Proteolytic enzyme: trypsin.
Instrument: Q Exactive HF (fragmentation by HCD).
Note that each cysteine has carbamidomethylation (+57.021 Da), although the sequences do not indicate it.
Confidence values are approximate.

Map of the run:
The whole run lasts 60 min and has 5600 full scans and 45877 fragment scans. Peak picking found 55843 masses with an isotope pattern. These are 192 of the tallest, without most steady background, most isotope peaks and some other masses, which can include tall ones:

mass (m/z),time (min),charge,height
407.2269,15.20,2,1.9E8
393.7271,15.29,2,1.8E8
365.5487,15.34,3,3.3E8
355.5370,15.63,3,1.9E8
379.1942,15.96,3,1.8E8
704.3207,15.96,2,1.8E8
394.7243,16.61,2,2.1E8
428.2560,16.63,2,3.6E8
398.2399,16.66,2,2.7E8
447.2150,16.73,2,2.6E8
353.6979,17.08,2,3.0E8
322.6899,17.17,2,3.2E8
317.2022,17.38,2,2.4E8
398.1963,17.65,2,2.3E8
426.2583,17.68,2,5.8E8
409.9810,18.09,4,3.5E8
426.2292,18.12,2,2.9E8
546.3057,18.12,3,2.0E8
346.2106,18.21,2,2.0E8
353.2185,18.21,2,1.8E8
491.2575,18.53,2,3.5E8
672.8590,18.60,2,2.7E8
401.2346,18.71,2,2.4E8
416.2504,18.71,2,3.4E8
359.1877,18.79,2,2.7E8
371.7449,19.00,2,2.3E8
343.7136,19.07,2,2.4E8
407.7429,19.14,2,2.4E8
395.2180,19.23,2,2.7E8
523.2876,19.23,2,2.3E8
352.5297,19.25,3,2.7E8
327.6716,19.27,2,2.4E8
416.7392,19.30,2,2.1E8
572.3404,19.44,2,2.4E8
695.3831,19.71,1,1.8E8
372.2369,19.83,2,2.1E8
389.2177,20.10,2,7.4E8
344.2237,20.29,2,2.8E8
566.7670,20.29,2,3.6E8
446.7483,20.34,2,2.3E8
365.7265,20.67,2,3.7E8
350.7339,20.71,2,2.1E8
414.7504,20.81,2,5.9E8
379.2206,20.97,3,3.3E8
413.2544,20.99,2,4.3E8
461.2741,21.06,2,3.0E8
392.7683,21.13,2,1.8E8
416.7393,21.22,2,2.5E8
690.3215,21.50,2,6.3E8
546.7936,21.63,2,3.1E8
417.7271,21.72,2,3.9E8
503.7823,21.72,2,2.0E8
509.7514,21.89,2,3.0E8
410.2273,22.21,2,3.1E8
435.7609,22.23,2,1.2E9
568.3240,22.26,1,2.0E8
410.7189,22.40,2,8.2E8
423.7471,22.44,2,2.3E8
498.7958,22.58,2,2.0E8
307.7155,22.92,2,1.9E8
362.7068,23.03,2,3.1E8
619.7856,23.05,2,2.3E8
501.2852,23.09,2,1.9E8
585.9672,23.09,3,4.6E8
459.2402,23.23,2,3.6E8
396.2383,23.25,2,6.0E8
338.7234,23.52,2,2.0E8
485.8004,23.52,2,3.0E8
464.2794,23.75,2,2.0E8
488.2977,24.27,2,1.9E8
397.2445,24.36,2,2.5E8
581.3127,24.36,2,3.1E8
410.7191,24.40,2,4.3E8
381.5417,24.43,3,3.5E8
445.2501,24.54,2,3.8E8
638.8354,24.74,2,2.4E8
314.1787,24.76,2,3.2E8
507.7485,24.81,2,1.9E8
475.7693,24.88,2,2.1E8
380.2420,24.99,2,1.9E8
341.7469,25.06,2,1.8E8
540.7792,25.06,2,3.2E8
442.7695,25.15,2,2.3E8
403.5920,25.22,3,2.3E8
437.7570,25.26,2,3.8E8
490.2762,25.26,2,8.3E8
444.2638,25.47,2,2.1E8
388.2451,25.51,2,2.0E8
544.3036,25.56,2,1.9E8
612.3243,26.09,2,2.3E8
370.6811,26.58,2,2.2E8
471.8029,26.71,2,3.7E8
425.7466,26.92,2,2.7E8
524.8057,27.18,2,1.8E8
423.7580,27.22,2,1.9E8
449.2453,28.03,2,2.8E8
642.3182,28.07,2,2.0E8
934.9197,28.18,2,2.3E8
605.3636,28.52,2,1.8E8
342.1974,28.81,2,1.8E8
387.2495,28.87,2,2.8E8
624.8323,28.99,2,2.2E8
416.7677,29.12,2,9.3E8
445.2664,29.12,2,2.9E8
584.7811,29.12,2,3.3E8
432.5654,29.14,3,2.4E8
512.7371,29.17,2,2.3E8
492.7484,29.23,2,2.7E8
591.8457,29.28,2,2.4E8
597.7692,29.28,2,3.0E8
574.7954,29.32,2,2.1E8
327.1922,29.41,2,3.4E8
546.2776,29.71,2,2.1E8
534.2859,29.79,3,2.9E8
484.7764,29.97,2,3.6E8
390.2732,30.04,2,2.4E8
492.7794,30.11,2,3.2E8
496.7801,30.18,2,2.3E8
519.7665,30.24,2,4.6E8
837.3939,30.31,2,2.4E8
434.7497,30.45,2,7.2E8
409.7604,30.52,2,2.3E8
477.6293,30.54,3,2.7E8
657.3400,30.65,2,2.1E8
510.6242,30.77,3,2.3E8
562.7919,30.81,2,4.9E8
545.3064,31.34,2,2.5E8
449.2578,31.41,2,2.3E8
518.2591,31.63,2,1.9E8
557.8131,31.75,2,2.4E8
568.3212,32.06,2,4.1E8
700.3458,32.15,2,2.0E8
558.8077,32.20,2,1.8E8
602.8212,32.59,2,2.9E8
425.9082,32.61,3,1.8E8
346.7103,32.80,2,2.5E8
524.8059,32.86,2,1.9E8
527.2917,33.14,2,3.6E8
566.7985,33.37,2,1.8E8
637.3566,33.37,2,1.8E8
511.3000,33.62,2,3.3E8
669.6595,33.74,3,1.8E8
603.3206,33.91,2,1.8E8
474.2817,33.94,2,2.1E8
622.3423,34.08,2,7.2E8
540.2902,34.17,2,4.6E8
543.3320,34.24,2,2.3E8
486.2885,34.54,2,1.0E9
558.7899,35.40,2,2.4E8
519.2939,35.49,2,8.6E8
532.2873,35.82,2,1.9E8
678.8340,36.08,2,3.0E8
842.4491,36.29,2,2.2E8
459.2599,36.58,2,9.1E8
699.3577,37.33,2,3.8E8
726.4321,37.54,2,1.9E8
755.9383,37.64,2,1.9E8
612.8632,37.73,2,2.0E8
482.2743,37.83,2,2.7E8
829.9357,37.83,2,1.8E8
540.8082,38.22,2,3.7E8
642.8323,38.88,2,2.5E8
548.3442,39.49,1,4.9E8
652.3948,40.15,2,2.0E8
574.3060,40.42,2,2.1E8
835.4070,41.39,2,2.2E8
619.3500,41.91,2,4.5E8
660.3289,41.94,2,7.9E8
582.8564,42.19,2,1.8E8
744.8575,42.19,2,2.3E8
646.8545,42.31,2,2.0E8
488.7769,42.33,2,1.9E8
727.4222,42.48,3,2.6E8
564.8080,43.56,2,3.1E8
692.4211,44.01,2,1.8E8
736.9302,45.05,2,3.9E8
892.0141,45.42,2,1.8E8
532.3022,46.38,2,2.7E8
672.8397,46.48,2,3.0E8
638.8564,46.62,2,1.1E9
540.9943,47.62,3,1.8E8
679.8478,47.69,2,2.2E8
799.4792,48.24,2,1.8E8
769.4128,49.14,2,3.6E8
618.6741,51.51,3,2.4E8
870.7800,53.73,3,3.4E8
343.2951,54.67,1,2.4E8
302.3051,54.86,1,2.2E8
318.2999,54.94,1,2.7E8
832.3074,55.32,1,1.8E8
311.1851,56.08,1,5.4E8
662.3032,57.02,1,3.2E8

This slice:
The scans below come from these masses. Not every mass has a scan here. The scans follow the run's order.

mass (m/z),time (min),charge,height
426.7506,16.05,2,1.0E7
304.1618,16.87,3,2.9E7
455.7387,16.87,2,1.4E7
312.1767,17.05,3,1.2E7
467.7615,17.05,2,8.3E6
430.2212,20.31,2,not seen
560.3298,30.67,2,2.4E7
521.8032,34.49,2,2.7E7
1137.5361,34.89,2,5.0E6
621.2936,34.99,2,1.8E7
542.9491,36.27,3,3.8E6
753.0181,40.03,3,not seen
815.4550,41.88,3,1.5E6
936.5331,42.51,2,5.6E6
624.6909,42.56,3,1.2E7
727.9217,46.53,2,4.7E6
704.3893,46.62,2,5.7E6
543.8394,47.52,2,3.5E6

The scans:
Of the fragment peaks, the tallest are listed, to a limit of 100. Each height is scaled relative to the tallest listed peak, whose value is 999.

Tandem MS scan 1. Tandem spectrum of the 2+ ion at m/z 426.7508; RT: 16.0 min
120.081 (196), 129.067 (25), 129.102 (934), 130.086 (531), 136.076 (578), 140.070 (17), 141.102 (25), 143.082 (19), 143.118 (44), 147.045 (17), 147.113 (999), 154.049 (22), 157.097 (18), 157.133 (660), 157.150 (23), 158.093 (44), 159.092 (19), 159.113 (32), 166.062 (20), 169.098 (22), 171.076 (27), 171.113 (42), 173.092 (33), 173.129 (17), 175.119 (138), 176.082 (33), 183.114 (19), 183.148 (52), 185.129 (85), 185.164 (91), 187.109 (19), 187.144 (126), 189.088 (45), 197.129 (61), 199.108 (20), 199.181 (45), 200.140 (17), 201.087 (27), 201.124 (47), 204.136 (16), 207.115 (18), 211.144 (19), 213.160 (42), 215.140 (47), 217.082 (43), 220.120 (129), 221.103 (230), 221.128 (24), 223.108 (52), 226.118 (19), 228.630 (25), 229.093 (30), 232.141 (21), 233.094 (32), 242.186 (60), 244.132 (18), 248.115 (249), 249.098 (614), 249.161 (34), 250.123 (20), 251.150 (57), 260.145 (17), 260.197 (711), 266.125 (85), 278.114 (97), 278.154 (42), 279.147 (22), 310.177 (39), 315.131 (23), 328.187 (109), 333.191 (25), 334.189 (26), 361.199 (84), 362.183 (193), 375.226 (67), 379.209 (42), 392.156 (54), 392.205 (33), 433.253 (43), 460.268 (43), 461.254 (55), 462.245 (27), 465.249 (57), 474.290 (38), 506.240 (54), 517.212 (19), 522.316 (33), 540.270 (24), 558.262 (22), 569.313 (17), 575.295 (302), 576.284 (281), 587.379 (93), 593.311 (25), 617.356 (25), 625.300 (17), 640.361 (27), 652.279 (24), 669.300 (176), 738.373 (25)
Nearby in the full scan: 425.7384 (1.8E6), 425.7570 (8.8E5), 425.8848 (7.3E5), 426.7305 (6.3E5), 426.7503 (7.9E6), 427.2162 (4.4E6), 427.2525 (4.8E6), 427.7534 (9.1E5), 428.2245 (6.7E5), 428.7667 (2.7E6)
Suggested sequence: QHLVDIK, probability 98%
Fragment ions: 129.10 is y1-H2O; 130.09 is y1-NH3; 147.11 is y1; 185.16 is LV-CO internal; 213.16 is LV internal; 242.19 is y2-H2O; 248.12 is b2-H2O; 249.10 is b2-NH3; 251.15 is HL internal; 260.20 is y2; 266.13 is b2; 328.19 is LVD internal; 361.20 is b3-H2O; 362.18 is b3-NH3; 375.23 is y3; 379.21 is b3; 460.27 is b4-H2O; 461.25 is b4-NH3; 465.25 is HLVD internal; 474.29 is y4; 575.30 is b5-H2O; 576.28 is b5-NH3; 587.38 is y5; 593.31 is b5

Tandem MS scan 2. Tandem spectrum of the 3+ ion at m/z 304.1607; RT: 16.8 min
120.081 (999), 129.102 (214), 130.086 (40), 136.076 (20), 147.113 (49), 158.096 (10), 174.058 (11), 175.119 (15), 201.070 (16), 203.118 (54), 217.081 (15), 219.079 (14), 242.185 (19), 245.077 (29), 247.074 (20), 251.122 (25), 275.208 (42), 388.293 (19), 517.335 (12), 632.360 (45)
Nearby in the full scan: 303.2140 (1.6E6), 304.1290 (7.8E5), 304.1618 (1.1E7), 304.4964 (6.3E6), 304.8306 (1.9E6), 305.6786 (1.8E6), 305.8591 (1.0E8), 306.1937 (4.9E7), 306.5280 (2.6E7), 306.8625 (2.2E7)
Suggested sequence: FMDEIKK, probability 99%
Fragment ions: 120.08 is imm. F; 129.10 is y1-H2O; 130.09 is y1-NH3; 147.11 is y1; 217.08 is DE-CO internal; 219.08 is MD-CO internal; 242.19 is IK internal; 245.08 is DE internal; 247.07 is MD internal; 251.12 is a2; 275.21 is y2; 388.29 is y3; 517.34 is y4; 632.36 is y5

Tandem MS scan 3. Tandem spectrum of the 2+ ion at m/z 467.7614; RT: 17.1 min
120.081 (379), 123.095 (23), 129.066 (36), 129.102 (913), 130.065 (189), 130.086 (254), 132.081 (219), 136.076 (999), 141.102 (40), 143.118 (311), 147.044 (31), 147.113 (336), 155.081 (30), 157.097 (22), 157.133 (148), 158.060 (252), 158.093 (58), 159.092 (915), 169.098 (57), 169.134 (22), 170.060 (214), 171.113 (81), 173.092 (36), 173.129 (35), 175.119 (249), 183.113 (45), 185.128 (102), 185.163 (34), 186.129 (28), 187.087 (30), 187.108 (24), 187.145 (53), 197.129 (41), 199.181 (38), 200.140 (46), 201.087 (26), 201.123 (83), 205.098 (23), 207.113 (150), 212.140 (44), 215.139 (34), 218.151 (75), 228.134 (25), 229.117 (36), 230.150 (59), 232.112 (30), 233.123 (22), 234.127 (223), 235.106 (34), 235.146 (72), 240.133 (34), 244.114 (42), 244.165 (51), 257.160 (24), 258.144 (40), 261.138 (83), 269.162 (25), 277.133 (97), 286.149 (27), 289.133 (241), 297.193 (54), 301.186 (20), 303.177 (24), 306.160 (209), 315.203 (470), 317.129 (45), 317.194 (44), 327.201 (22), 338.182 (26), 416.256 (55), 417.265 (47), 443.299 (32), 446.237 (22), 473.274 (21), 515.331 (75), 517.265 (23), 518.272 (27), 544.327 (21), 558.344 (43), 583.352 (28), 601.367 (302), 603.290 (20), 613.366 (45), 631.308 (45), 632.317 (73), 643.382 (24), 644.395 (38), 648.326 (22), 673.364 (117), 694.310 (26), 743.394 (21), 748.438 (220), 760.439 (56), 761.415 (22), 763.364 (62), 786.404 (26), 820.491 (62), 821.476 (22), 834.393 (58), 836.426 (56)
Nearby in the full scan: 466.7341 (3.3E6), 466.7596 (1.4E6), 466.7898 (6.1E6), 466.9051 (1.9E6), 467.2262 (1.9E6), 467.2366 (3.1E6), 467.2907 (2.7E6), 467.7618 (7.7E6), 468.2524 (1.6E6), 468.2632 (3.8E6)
Suggested sequence: WFGTKPAK, probability 99%
Fragment ions: 120.08 is imm. F; 129.10 is y1-H2O; 130.09 is y1-NH3; 147.11 is y1; 159.09 is imm. W; 200.14 is y2-H2O; 201.12 is y2-NH3; 218.15 is y2; 297.19 is y3-H2O; 301.19 is y6²⁺; 306.16 is a2; 315.20 is y3; 327.20 is TKP internal; 443.30 is y4; 583.35 is y6-H2O; 601.37 is y6; 603.29 is b5-NH3; 748.44 is y7

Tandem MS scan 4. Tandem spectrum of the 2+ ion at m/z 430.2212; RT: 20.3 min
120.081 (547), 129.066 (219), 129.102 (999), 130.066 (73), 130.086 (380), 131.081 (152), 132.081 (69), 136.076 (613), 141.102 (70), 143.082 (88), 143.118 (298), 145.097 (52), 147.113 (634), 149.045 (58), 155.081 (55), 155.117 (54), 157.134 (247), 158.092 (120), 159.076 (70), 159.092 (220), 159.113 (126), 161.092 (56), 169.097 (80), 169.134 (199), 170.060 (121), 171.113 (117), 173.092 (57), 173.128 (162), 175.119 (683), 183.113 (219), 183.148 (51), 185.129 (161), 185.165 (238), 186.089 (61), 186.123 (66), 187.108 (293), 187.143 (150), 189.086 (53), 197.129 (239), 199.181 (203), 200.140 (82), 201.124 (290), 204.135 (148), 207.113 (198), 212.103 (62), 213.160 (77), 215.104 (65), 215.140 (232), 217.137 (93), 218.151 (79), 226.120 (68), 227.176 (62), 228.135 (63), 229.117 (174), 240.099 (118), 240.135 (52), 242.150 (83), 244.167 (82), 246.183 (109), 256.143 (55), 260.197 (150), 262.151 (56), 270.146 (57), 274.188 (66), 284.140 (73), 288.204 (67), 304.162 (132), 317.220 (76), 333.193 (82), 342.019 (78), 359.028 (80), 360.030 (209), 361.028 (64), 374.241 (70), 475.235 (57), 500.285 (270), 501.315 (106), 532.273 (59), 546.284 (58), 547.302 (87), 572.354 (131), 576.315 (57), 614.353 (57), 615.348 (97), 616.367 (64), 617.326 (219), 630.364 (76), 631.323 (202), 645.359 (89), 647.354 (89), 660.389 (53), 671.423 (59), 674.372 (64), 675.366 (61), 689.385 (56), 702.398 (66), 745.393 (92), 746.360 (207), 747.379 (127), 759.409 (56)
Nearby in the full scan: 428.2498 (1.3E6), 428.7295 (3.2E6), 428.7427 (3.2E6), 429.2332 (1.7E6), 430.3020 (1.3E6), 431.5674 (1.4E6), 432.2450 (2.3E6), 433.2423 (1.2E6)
Suggested sequence: IDMPVER, probability 75%
Fragment ions: 158.09 is y1-NH3; 175.12 is y1; 201.12 is a2; 229.12 is b2; 304.16 is y2; 500.29 is y4; 631.32 is y5; 746.36 is y6

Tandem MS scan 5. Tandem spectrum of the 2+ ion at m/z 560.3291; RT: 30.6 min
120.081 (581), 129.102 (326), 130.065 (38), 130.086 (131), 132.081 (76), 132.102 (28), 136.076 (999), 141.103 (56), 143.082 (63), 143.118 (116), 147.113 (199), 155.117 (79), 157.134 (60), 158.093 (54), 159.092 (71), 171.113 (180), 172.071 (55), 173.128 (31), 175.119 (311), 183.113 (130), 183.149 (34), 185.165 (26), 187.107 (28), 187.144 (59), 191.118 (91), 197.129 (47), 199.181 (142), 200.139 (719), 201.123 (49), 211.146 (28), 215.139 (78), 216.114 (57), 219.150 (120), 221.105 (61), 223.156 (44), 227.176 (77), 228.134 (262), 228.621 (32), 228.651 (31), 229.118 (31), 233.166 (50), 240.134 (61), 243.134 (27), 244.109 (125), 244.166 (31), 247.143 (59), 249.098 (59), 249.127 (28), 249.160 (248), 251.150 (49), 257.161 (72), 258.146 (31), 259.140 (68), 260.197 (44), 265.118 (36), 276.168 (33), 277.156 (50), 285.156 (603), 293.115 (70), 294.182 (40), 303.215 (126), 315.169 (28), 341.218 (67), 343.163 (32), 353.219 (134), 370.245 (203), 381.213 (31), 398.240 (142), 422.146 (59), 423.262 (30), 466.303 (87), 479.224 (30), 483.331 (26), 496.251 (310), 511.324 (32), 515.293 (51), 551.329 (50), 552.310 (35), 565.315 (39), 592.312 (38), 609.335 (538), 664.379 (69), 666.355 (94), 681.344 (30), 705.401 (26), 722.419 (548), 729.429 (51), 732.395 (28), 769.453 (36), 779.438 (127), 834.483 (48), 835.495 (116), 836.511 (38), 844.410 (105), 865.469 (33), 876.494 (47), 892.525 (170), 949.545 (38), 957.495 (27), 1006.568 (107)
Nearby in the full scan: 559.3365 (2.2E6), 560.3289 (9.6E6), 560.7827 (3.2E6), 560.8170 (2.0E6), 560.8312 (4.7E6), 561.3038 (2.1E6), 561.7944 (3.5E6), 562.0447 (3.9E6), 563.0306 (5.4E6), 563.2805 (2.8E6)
Suggested sequence: LGNIIIGYTR, probability 99%
Fragment ions: 136.08 is imm. Y; 143.12 is a2; 158.09 is y1-NH3; 171.11 is b2; 175.12 is y1; 257.16 is a3; 259.14 is y2-NH3; 276.17 is y2; 285.16 is b3; 341.22 is NII internal; 370.25 is a4; 381.21 is b4-NH3; 398.24 is b4; 479.22 is y4-NH3; 483.33 is a5; 496.25 is y4; 511.32 is b5; 551.33 is precursor-H2O²⁺; 592.31 is y5-NH3; 609.34 is y5; 722.42 is y6; 949.55 is y8; 1006.57 is y9
Likely interfering peptide: YLYEEYLK [z=2] - 147.11 is y1; 260.20 is y2; 277.16 is b2; 423.26 is y3; 681.34 is y5; 844.41 is y6; 957.50 is y7

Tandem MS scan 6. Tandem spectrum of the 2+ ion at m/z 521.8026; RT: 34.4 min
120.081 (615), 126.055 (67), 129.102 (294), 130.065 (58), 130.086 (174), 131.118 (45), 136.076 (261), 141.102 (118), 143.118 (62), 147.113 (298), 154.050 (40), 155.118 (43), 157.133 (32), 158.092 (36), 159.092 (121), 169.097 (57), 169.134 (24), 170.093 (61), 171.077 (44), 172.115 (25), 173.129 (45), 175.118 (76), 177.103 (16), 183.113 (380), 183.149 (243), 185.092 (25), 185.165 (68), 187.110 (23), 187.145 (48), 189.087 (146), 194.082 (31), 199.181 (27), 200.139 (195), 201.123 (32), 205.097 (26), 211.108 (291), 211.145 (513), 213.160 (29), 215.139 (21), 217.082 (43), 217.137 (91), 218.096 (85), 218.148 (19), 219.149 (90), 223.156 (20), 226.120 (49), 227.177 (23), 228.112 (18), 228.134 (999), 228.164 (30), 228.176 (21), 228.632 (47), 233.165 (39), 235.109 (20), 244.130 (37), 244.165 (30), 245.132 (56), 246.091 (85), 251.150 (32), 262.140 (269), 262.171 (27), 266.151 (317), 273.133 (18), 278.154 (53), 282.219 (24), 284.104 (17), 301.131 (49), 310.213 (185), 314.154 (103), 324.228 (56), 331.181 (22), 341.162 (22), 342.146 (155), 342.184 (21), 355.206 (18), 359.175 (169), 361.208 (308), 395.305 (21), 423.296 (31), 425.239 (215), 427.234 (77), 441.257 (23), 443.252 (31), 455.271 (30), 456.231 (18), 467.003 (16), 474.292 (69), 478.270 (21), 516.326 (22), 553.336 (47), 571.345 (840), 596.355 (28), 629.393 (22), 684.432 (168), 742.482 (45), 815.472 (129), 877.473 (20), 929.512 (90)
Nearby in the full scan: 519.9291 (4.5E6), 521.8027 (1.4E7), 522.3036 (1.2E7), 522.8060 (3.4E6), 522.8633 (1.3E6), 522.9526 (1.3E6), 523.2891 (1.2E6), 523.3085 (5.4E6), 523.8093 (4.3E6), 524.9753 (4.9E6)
Suggested sequence: LNMLPLVDK, probability 99%
Fragment ions: 129.10 is y1-H2O; 130.09 is y1-NH3; 147.11 is y1; 183.15 is LP-CO internal; 185.17 is LV-CO internal; 200.14 is a2; 211.11 is b2-NH3; 211.15 is LP internal; 213.16 is LV internal; 217.14 is ML-CO internal; 218.10 is NM-CO internal; 228.13 is b2; 244.13 is y2-H2O; 245.13 is ML internal; 246.09 is NM internal; 262.14 is y2; 310.21 is PLV internal; 324.23 is LPL internal; 331.18 is a3; 341.16 is b3-H2O; 342.15 is b3-NH3; 342.18 is MLP internal; 359.18 is b3; 361.21 is y3; 423.30 is LPLV internal; 425.24 is PLVD internal; 455.27 is MLPL internal; 456.23 is NMLP internal; 474.29 is y4; 553.34 is y5-H2O; 571.35 is y5; 684.43 is y6; 815.47 is y7; 929.51 is y8

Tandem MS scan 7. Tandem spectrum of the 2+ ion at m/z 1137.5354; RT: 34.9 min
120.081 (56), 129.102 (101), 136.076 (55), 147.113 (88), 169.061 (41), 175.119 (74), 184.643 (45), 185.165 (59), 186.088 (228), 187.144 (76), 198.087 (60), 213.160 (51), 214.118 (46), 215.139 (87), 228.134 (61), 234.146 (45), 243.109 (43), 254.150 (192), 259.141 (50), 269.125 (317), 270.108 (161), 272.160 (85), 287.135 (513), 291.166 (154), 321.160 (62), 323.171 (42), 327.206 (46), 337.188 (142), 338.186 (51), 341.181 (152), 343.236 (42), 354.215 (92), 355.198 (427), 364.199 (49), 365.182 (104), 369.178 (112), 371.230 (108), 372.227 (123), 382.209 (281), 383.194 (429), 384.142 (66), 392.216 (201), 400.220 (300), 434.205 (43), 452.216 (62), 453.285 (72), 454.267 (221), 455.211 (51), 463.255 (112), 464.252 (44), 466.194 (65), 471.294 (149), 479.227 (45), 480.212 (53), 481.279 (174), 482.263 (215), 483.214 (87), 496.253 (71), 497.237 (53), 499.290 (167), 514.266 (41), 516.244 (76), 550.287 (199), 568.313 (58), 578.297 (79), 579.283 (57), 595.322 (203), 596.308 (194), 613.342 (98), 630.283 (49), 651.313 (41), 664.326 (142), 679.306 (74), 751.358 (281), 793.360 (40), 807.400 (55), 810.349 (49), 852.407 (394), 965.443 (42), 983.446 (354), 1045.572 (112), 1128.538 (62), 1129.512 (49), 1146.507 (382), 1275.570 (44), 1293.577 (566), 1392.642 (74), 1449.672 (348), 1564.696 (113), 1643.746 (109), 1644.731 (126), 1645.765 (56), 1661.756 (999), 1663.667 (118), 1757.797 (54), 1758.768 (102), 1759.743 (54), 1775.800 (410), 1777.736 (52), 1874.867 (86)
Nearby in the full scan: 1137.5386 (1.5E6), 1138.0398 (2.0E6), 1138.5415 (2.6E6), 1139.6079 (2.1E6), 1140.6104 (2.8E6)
Suggested sequence: QGTLVNPDGVFYMTSNSATGSK, probability 99%
Fragment ions: 120.08 is imm. F; 129.10 is y1-H2O; 136.08 is imm. Y; 147.11 is y1; 169.06 is b2-NH3; 185.17 is LV-CO internal; 186.09 is b2; 187.14 is TL-CO internal; 213.16 is LV internal; 214.12 is VN internal; 215.14 is TL internal; 234.15 is y2; 254.15 is GTL-H2O internal; 259.14 is a3; 269.13 is b3-H2O; 270.11 is b3-NH3; 272.16 is GTL internal; 287.14 is b3; 291.17 is y3; 327.21 is LVN internal; 369.18 is PDGV internal; 371.23 is GTLV internal; 372.23 is a4; 382.21 is b4-H2O; 383.19 is b4-NH3; 392.22 is y4; 400.22 is b4; 463.26 is y5; 471.29 is a5; 481.28 is b5-H2O; 482.26 is b5-NH3; 499.29 is b5; 516.24 is PDGVF internal; 550.29 is y6; 595.32 is b6-H2O; 596.31 is b6-NH3; 664.33 is y7; 679.31 is PDGVFY internal; 751.36 is y8; 807.40 is b8-H2O; 852.41 is y9; 965.44 is y10-H2O; 983.45 is y10; 1128.54 is precursor-H2O²⁺; 1146.51 is y11; 1275.57 is y12-H2O; 1293.58 is y12; 1392.64 is y13; 1449.67 is y14; 1564.70 is y15; 1643.75 is y16-H2O; 1644.73 is y16-NH3; 1661.76 is y16; 1757.80 is y17-H2O; 1758.77 is y17-NH3; 1775.80 is y17; 1874.87 is y18

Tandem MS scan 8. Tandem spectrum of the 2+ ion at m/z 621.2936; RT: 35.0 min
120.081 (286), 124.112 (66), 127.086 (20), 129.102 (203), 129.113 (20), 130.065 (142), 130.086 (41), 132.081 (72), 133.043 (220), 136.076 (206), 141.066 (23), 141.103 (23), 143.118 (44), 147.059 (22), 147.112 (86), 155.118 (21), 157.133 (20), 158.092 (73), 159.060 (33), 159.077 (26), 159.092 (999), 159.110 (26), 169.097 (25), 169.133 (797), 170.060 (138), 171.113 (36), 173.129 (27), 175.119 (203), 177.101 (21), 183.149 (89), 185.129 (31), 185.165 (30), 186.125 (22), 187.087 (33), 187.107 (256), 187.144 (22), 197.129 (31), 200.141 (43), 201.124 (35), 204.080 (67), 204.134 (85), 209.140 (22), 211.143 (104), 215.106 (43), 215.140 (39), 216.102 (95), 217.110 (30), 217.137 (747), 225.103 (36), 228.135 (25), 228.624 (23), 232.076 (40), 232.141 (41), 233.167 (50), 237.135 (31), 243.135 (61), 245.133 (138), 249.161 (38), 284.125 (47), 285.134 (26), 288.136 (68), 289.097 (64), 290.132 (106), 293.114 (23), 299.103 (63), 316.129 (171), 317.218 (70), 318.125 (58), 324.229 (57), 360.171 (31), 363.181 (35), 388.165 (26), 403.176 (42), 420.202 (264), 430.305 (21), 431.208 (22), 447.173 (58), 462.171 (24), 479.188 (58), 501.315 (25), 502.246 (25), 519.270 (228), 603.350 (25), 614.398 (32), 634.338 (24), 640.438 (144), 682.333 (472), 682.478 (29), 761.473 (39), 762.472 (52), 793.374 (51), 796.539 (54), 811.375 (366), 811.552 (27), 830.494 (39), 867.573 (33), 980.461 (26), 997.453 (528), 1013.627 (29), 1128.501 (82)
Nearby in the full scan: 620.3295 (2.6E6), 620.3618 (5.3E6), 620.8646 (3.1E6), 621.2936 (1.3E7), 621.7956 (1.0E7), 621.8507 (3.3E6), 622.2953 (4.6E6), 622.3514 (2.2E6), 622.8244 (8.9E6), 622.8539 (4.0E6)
Suggested sequence: IMWEYVGMGR, probability 99%
Fragment ions: 129.11 is imm. R; 136.08 is imm. Y; 158.09 is y1-NH3; 159.09 is imm. W; 175.12 is y1; 217.14 is a2; 232.14 is y2; 245.13 is b2; 288.14 is VGM internal; 290.13 is MW-CO internal; 293.11 is EY internal; 316.13 is WE internal; 318.13 is MW internal; 363.18 is y3; 403.18 is y4-NH3; 420.20 is y4; 431.21 is b3; 479.19 is WEY internal; 502.25 is y5-NH3; 519.27 is y5; 682.33 is y6; 793.37 is y7-H2O; 811.38 is y7; 997.45 is y8; 1128.50 is y9

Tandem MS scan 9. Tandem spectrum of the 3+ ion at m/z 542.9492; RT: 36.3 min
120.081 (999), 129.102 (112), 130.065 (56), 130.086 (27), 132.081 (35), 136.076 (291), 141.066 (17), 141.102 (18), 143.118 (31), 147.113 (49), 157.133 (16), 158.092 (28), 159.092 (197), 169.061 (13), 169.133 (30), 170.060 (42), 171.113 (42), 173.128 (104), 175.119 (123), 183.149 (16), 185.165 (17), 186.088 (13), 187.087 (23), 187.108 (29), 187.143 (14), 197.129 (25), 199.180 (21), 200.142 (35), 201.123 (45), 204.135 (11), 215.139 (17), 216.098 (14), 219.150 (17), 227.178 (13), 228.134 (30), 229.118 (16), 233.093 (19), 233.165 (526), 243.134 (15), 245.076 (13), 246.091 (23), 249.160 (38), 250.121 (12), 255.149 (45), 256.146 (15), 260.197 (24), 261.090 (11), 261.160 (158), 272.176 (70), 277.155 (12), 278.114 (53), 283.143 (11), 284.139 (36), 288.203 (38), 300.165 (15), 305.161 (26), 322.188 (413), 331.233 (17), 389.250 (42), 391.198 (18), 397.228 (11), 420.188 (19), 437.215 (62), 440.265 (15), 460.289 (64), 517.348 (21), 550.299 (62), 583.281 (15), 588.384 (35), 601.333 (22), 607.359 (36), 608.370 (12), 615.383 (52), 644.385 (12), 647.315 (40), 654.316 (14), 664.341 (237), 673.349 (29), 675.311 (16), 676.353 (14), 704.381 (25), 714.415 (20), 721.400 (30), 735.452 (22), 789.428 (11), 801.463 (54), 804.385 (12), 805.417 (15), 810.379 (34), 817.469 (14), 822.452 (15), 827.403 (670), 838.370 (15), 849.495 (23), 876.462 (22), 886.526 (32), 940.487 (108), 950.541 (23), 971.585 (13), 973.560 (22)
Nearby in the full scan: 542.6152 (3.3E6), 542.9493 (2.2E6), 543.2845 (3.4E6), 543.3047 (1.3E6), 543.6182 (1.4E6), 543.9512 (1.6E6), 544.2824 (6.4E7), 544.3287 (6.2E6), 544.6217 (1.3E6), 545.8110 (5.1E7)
Suggested sequence: WLGGMMTNFATIRK as its M+1 isotope, probability 90%
Fragment ions: 120.08 is imm. F; 129.10 is y1-H2O; 130.09 is y1-NH3; 147.11 is y1; 159.09 is imm. W; 200.14 is y3-NH3²⁺; 228.13 is LGG internal; 246.09 is GGM internal; 272.18 is a2; 517.35 is y4; 588.38 is y5; 735.45 is y6; 849.50 is y7; 950.54 is y8

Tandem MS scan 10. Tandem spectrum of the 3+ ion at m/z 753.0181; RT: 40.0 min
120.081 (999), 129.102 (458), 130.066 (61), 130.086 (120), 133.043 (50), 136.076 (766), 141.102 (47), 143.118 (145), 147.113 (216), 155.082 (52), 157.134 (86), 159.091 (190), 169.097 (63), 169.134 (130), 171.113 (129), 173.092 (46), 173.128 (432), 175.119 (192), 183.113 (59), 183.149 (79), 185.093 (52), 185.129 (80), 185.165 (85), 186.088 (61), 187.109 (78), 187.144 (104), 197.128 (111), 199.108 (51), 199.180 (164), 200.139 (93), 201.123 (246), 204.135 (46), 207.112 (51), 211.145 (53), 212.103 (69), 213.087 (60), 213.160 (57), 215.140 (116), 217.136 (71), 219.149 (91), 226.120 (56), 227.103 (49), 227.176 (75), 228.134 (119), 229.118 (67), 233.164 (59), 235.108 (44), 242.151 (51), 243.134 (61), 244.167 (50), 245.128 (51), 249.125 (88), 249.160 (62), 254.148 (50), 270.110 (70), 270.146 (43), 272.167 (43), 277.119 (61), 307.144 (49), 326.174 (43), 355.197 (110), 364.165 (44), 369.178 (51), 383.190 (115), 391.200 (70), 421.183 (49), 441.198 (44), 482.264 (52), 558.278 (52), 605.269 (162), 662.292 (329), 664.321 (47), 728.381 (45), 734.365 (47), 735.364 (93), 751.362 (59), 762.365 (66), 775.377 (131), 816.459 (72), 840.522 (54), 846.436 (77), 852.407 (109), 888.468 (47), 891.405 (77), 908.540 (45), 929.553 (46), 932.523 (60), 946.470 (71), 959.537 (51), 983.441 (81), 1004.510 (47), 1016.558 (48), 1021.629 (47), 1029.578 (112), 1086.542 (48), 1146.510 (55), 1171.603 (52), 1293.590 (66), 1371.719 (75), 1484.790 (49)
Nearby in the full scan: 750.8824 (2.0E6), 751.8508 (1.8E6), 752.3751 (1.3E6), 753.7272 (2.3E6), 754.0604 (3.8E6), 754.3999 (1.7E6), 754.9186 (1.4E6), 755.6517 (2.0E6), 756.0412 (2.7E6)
Relative to scan 7, the neutral mass is about 17.02 Da lighter. Recurring here: that scan's y1, y7, y8, y9, y10, y11 and y12. Shifted by that mass: that scan's b3 to 270.11, b4 to 383.19, b5 to 482.26.
Suggested sequence: (-17.03)-QGTLVNPDGVFYMTSNSATGSK, probability 90%
Fragment ions: 120.08 is imm. F; 129.10 is y1-H2O; 130.09 is y1-NH3; 136.08 is imm. Y; 147.11 is y1; 270.11 is b3; 355.20 is a4; 369.18 is PDGV internal; 383.19 is b4; 482.26 is b5; 664.32 is y7; 751.36 is y8; 852.41 is y9; 946.47 is b10-H2O; 983.44 is y10; 1146.51 is y11; 1293.59 is y12

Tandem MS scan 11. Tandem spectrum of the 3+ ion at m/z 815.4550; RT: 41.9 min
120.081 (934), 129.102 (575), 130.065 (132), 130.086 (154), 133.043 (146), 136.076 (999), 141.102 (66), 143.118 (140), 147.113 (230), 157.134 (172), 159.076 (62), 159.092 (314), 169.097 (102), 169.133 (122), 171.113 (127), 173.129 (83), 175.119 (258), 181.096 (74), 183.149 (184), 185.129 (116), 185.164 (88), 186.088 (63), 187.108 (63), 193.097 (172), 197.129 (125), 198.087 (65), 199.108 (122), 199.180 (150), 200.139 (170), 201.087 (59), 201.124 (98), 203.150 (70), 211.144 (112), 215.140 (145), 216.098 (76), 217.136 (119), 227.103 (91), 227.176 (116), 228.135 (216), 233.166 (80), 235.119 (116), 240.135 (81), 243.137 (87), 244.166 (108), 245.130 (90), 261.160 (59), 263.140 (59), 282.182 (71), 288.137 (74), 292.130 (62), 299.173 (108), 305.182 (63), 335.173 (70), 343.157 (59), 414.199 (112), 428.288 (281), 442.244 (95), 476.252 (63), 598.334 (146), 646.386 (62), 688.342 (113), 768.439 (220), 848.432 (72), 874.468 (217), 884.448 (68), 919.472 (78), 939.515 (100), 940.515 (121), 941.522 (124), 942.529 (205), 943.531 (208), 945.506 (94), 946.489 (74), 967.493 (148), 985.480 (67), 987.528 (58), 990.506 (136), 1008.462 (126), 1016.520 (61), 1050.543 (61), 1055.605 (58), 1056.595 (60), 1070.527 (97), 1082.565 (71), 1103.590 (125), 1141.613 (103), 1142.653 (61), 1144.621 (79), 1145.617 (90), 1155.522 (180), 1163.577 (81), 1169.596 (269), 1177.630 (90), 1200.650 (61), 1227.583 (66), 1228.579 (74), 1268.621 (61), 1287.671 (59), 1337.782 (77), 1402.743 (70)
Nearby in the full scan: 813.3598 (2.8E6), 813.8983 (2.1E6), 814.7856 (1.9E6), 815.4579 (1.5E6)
Suggested sequence: unidentified

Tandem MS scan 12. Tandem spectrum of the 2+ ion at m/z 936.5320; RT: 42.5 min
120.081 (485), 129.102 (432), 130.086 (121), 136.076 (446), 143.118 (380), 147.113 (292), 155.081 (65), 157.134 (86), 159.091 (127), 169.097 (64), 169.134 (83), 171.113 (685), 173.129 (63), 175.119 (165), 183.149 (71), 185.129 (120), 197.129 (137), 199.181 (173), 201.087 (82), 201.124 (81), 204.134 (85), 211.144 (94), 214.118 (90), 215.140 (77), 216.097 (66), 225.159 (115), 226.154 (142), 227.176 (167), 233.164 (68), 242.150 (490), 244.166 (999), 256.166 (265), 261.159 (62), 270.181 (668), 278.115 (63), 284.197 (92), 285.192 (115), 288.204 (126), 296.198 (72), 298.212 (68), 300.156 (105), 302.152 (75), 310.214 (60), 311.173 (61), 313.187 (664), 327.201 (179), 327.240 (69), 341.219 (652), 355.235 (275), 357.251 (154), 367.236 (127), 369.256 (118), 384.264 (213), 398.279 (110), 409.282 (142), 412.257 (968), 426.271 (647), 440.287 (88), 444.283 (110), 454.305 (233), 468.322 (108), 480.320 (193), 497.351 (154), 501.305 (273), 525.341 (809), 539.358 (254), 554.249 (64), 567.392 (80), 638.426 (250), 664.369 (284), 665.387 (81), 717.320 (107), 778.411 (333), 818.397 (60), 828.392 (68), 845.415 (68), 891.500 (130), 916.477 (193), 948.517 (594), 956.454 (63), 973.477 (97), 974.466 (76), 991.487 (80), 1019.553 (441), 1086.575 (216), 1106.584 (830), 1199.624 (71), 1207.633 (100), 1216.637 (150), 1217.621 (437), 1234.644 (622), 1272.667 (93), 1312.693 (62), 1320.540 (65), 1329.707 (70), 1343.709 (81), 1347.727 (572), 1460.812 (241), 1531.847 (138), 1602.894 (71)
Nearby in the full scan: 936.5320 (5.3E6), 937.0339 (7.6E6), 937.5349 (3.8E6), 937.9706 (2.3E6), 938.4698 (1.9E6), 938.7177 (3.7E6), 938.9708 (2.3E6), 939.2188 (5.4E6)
Suggested sequence: AVVAALLETAGLN(+0.98)YGALPK, probability 80%
Fragment ions: 129.10 is y1-H2O; 130.09 is y1-NH3; 136.08 is imm. Y; 143.12 is a2; 147.11 is y1; 157.13 is AL-CO internal; 171.11 is b2; 183.15 is LP-CO internal; 185.13 is AL internal; 199.18 is LL-CO internal; 211.14 is LP internal; 226.15 is y2-H2O; 227.18 is LL internal; 242.15 is VAA internal; 244.17 is y2; 256.17 is AAL internal; 270.18 is b3; 298.21 is ALL internal; 341.22 is b4; 355.24 is VAAL internal; 357.25 is y3; 384.26 is a5; 412.26 is b5; 525.34 is b6; 638.43 is b7; 916.48 is y9-NH3; 1216.64 is y12-H2O; 1217.62 is y12-NH3; 1234.64 is y12; 1329.71 is y13-H2O; 1347.73 is y13; 1460.81 is y14; 1531.85 is y15; 1602.89 is y16

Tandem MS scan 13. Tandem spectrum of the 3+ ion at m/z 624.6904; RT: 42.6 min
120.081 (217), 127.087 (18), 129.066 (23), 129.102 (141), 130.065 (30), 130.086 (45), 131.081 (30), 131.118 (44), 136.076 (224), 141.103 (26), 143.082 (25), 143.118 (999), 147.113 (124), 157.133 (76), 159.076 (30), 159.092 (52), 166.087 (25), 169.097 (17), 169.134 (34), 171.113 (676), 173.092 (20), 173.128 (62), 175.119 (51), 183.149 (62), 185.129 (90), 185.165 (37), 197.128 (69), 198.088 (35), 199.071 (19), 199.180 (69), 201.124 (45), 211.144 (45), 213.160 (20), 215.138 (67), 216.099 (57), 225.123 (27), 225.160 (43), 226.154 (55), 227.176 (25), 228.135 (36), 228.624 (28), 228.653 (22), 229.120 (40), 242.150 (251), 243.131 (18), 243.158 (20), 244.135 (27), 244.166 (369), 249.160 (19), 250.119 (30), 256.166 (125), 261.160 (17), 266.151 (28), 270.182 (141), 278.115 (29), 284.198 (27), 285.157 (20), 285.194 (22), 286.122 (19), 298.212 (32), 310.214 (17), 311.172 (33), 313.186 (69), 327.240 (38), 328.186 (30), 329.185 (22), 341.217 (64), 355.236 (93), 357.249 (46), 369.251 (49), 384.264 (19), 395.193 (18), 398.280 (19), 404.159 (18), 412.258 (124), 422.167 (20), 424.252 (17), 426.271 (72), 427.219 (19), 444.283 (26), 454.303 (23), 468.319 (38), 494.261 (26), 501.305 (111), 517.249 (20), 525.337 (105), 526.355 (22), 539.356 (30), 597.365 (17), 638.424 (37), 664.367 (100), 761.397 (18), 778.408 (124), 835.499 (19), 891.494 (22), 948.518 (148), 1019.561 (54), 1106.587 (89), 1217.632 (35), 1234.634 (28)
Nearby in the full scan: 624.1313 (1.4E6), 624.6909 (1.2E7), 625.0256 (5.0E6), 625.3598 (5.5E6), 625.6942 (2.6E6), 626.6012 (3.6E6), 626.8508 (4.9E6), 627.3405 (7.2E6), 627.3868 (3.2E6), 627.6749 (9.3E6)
Suggested sequence: AVVAALLETAGLN(+0.98)YGALPK, probability 65%; AVVAALLETAGLNYGALPK as its M+1 isotope, probability 15%
A deamidated peptide is hard to tell from a heavier isotope of the unmodified one.
Fragment ions (best match): 129.07 is AG internal; 129.10 is y1-H2O; 130.09 is y1-NH3; 136.08 is imm. Y; 143.08 is AA internal; 143.12 is a2; 147.11 is y1; 157.13 is AL-CO internal; 171.11 is b2; 173.09 is TA internal; 183.15 is LP-CO internal; 185.13 is AL internal; 199.18 is LL-CO internal; 201.12 is LN(+0.98)-CO internal; 211.14 is LP internal; 226.15 is y2-H2O; 227.18 is LL internal; 229.12 is LN(+0.98) internal; 242.15 is VAA internal; 243.16 is y5²⁺; 244.17 is y2; 256.17 is AAL internal; 270.18 is b3; 298.21 is ALL internal; 341.22 is b4; 355.24 is VAAL internal; 357.25 is y3; 369.25 is AALL internal; 412.26 is b5; 494.26 is y10-NH3²⁺; 525.34 is b6; 638.42 is b7; 1234.63 is y12

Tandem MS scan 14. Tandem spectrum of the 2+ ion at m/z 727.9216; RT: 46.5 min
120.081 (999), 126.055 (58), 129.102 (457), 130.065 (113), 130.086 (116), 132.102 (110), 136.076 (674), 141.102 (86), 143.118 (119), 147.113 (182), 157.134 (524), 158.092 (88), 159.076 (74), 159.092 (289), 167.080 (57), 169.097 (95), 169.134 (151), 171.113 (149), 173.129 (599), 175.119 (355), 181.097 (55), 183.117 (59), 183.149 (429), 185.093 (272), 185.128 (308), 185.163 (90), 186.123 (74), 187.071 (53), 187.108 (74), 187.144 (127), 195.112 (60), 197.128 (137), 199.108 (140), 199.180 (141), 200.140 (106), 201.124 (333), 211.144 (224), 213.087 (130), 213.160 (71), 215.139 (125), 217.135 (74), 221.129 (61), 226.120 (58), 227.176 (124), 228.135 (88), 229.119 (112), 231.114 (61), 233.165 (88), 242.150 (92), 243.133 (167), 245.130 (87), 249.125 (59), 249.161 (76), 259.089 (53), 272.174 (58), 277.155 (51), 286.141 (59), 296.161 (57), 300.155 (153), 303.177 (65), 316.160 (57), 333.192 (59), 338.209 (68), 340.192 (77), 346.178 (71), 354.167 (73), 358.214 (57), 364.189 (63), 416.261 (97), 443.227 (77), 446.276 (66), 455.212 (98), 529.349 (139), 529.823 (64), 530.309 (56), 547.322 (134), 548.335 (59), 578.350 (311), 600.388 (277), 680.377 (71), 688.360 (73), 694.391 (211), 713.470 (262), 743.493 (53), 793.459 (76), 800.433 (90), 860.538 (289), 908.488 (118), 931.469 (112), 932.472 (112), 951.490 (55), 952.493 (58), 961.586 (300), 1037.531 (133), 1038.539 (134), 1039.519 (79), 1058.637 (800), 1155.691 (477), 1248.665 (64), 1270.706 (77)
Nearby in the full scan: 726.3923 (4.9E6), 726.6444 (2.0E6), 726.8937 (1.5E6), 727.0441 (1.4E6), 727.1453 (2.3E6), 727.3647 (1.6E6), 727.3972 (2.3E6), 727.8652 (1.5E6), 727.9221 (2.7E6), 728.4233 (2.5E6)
Suggested sequence: ALDPPTFLALLQR, probability 99%
Fragment ions: 120.08 is imm. F; 157.13 is a2; 158.09 is y1-NH3; 175.12 is y1; 185.13 is b2; 296.16 is PPT internal; 300.16 is b3; 303.18 is y2; 346.18 is PTF internal; 416.26 is y3; 443.23 is PPTF internal; 529.35 is y4; 529.82 is y9²⁺; 578.35 is y10²⁺; 600.39 is y5; 713.47 is y6; 860.54 is y7; 908.49 is b9-H2O; 961.59 is y8; 1058.64 is y9; 1155.69 is y10; 1270.71 is y11

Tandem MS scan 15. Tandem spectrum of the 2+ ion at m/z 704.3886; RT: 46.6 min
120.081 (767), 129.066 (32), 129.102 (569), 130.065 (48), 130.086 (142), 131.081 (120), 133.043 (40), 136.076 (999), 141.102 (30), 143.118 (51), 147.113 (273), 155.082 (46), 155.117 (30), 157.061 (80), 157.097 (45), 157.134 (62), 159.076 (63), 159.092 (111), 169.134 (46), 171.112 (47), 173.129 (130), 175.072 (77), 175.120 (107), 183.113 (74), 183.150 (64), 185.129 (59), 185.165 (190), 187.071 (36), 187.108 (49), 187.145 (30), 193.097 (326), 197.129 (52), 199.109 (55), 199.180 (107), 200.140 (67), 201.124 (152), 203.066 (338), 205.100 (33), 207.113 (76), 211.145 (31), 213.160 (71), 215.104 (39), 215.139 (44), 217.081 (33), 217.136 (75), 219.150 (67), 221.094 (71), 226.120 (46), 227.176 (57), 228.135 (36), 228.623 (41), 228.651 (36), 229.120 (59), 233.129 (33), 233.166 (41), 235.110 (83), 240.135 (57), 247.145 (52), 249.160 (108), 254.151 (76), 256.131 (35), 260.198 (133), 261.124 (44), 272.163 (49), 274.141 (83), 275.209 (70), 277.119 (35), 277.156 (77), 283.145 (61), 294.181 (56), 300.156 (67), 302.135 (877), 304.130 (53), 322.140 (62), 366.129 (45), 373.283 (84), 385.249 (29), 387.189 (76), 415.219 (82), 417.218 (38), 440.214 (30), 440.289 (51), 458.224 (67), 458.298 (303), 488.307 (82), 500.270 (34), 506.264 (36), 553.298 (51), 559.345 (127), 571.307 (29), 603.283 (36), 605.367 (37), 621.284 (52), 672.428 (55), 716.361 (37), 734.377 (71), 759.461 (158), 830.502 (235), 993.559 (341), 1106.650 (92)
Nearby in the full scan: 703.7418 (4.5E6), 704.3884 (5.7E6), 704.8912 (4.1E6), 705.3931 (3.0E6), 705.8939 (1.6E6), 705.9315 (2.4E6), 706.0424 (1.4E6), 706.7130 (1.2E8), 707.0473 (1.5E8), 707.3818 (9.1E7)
Suggested sequence: SDVIYASLADLLK, probability 99%
Fragment ions: 129.10 is y1-H2O; 130.09 is y1-NH3; 136.08 is imm. Y; 147.11 is y1; 175.07 is a2; 203.07 is b2; 254.15 is ASL-H2O internal; 260.20 is y2; 272.16 is ASL internal; 274.14 is a3; 300.16 is LAD internal; 302.14 is b3; 304.13 is YAS-H2O internal; 322.14 is YAS internal; 373.28 is y3; 387.19 is SLAD internal; 415.22 is b4; 488.31 is y4; 559.35 is y5; 672.43 is y6; 759.46 is y7; 830.50 is y8; 993.56 is y9; 1106.65 is y10

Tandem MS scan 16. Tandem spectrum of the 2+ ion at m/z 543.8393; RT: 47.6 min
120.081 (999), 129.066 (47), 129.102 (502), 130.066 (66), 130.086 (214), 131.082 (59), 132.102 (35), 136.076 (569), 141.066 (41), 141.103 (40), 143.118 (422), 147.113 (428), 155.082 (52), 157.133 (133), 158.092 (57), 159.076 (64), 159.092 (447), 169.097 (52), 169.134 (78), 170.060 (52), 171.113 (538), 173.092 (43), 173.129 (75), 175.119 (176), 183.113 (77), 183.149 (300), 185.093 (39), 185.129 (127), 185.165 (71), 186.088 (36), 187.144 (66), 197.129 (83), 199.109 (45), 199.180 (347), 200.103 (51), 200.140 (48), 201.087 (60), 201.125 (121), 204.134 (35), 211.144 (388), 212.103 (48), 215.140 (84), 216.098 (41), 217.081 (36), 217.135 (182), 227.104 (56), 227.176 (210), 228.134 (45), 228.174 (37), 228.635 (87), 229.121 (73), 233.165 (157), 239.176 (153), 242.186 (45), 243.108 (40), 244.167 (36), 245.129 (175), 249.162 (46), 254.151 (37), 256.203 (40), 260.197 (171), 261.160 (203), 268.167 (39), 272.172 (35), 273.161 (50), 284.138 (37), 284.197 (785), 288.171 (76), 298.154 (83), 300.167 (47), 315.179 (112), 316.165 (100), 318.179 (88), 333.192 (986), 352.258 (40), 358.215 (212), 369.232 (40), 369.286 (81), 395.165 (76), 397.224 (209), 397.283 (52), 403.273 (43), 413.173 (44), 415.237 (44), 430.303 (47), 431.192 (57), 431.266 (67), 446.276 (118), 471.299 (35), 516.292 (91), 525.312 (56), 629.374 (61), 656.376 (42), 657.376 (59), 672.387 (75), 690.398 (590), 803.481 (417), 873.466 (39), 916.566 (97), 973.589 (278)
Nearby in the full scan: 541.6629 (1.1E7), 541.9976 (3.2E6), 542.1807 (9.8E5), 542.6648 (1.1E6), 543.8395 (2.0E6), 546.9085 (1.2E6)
Suggested sequence: LGILFPLWK, probability 99%
Fragment ions: 120.08 is imm. F; 129.10 is y1-H2O; 130.09 is y1-NH3; 143.12 is a2; 147.11 is y1; 159.09 is imm. W; 171.11 is b2; 183.15 is PL-CO internal; 199.18 is IL-CO internal; 211.14 is PL internal; 217.14 is FP-CO internal; 227.18 is IL internal; 233.17 is LF-CO internal; 245.13 is FP internal; 256.20 is a3; 261.16 is LF internal; 284.20 is b3; 315.18 is y2-H2O; 316.17 is y2-NH3; 333.19 is y2; 358.22 is LFP internal; 369.29 is a4; 397.22 is PLW internal; 397.28 is b4; 431.27 is GILF internal; 446.28 is y3; 471.30 is ILFP internal; 690.40 is y5; 803.48 is y6; 916.57 is y7; 973.59 is y8

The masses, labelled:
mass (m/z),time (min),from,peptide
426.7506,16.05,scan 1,QHLVDIK
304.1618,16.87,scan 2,FMDEIKK
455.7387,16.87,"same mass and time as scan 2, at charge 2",FMDEIKK
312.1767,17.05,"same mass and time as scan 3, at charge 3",WFGTKPAK
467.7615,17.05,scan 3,WFGTKPAK
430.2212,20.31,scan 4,IDMPVER (uncertain)
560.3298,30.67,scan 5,LGNIIIGYTR
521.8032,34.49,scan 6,LNMLPLVDK
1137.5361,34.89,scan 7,QGTLVNPDGVFYMTSNSATGSK
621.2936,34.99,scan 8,IMWEYVGMGR
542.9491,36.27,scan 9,WLGGMMTNFATIRK as its M+1 isotope
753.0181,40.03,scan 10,(-17.03)-QGTLVNPDGVFYMTSNSATGSK
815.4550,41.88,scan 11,unlabelled
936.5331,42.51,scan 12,AVVAALLETAGLN(+0.98)YGALPK (uncertain)
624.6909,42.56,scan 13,AVVAALLETAGLN(+0.98)YGALPK (uncertain)
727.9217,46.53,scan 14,ALDPPTFLALLQR
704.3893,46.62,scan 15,SDVIYASLADLLK
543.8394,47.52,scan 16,LGILFPLWK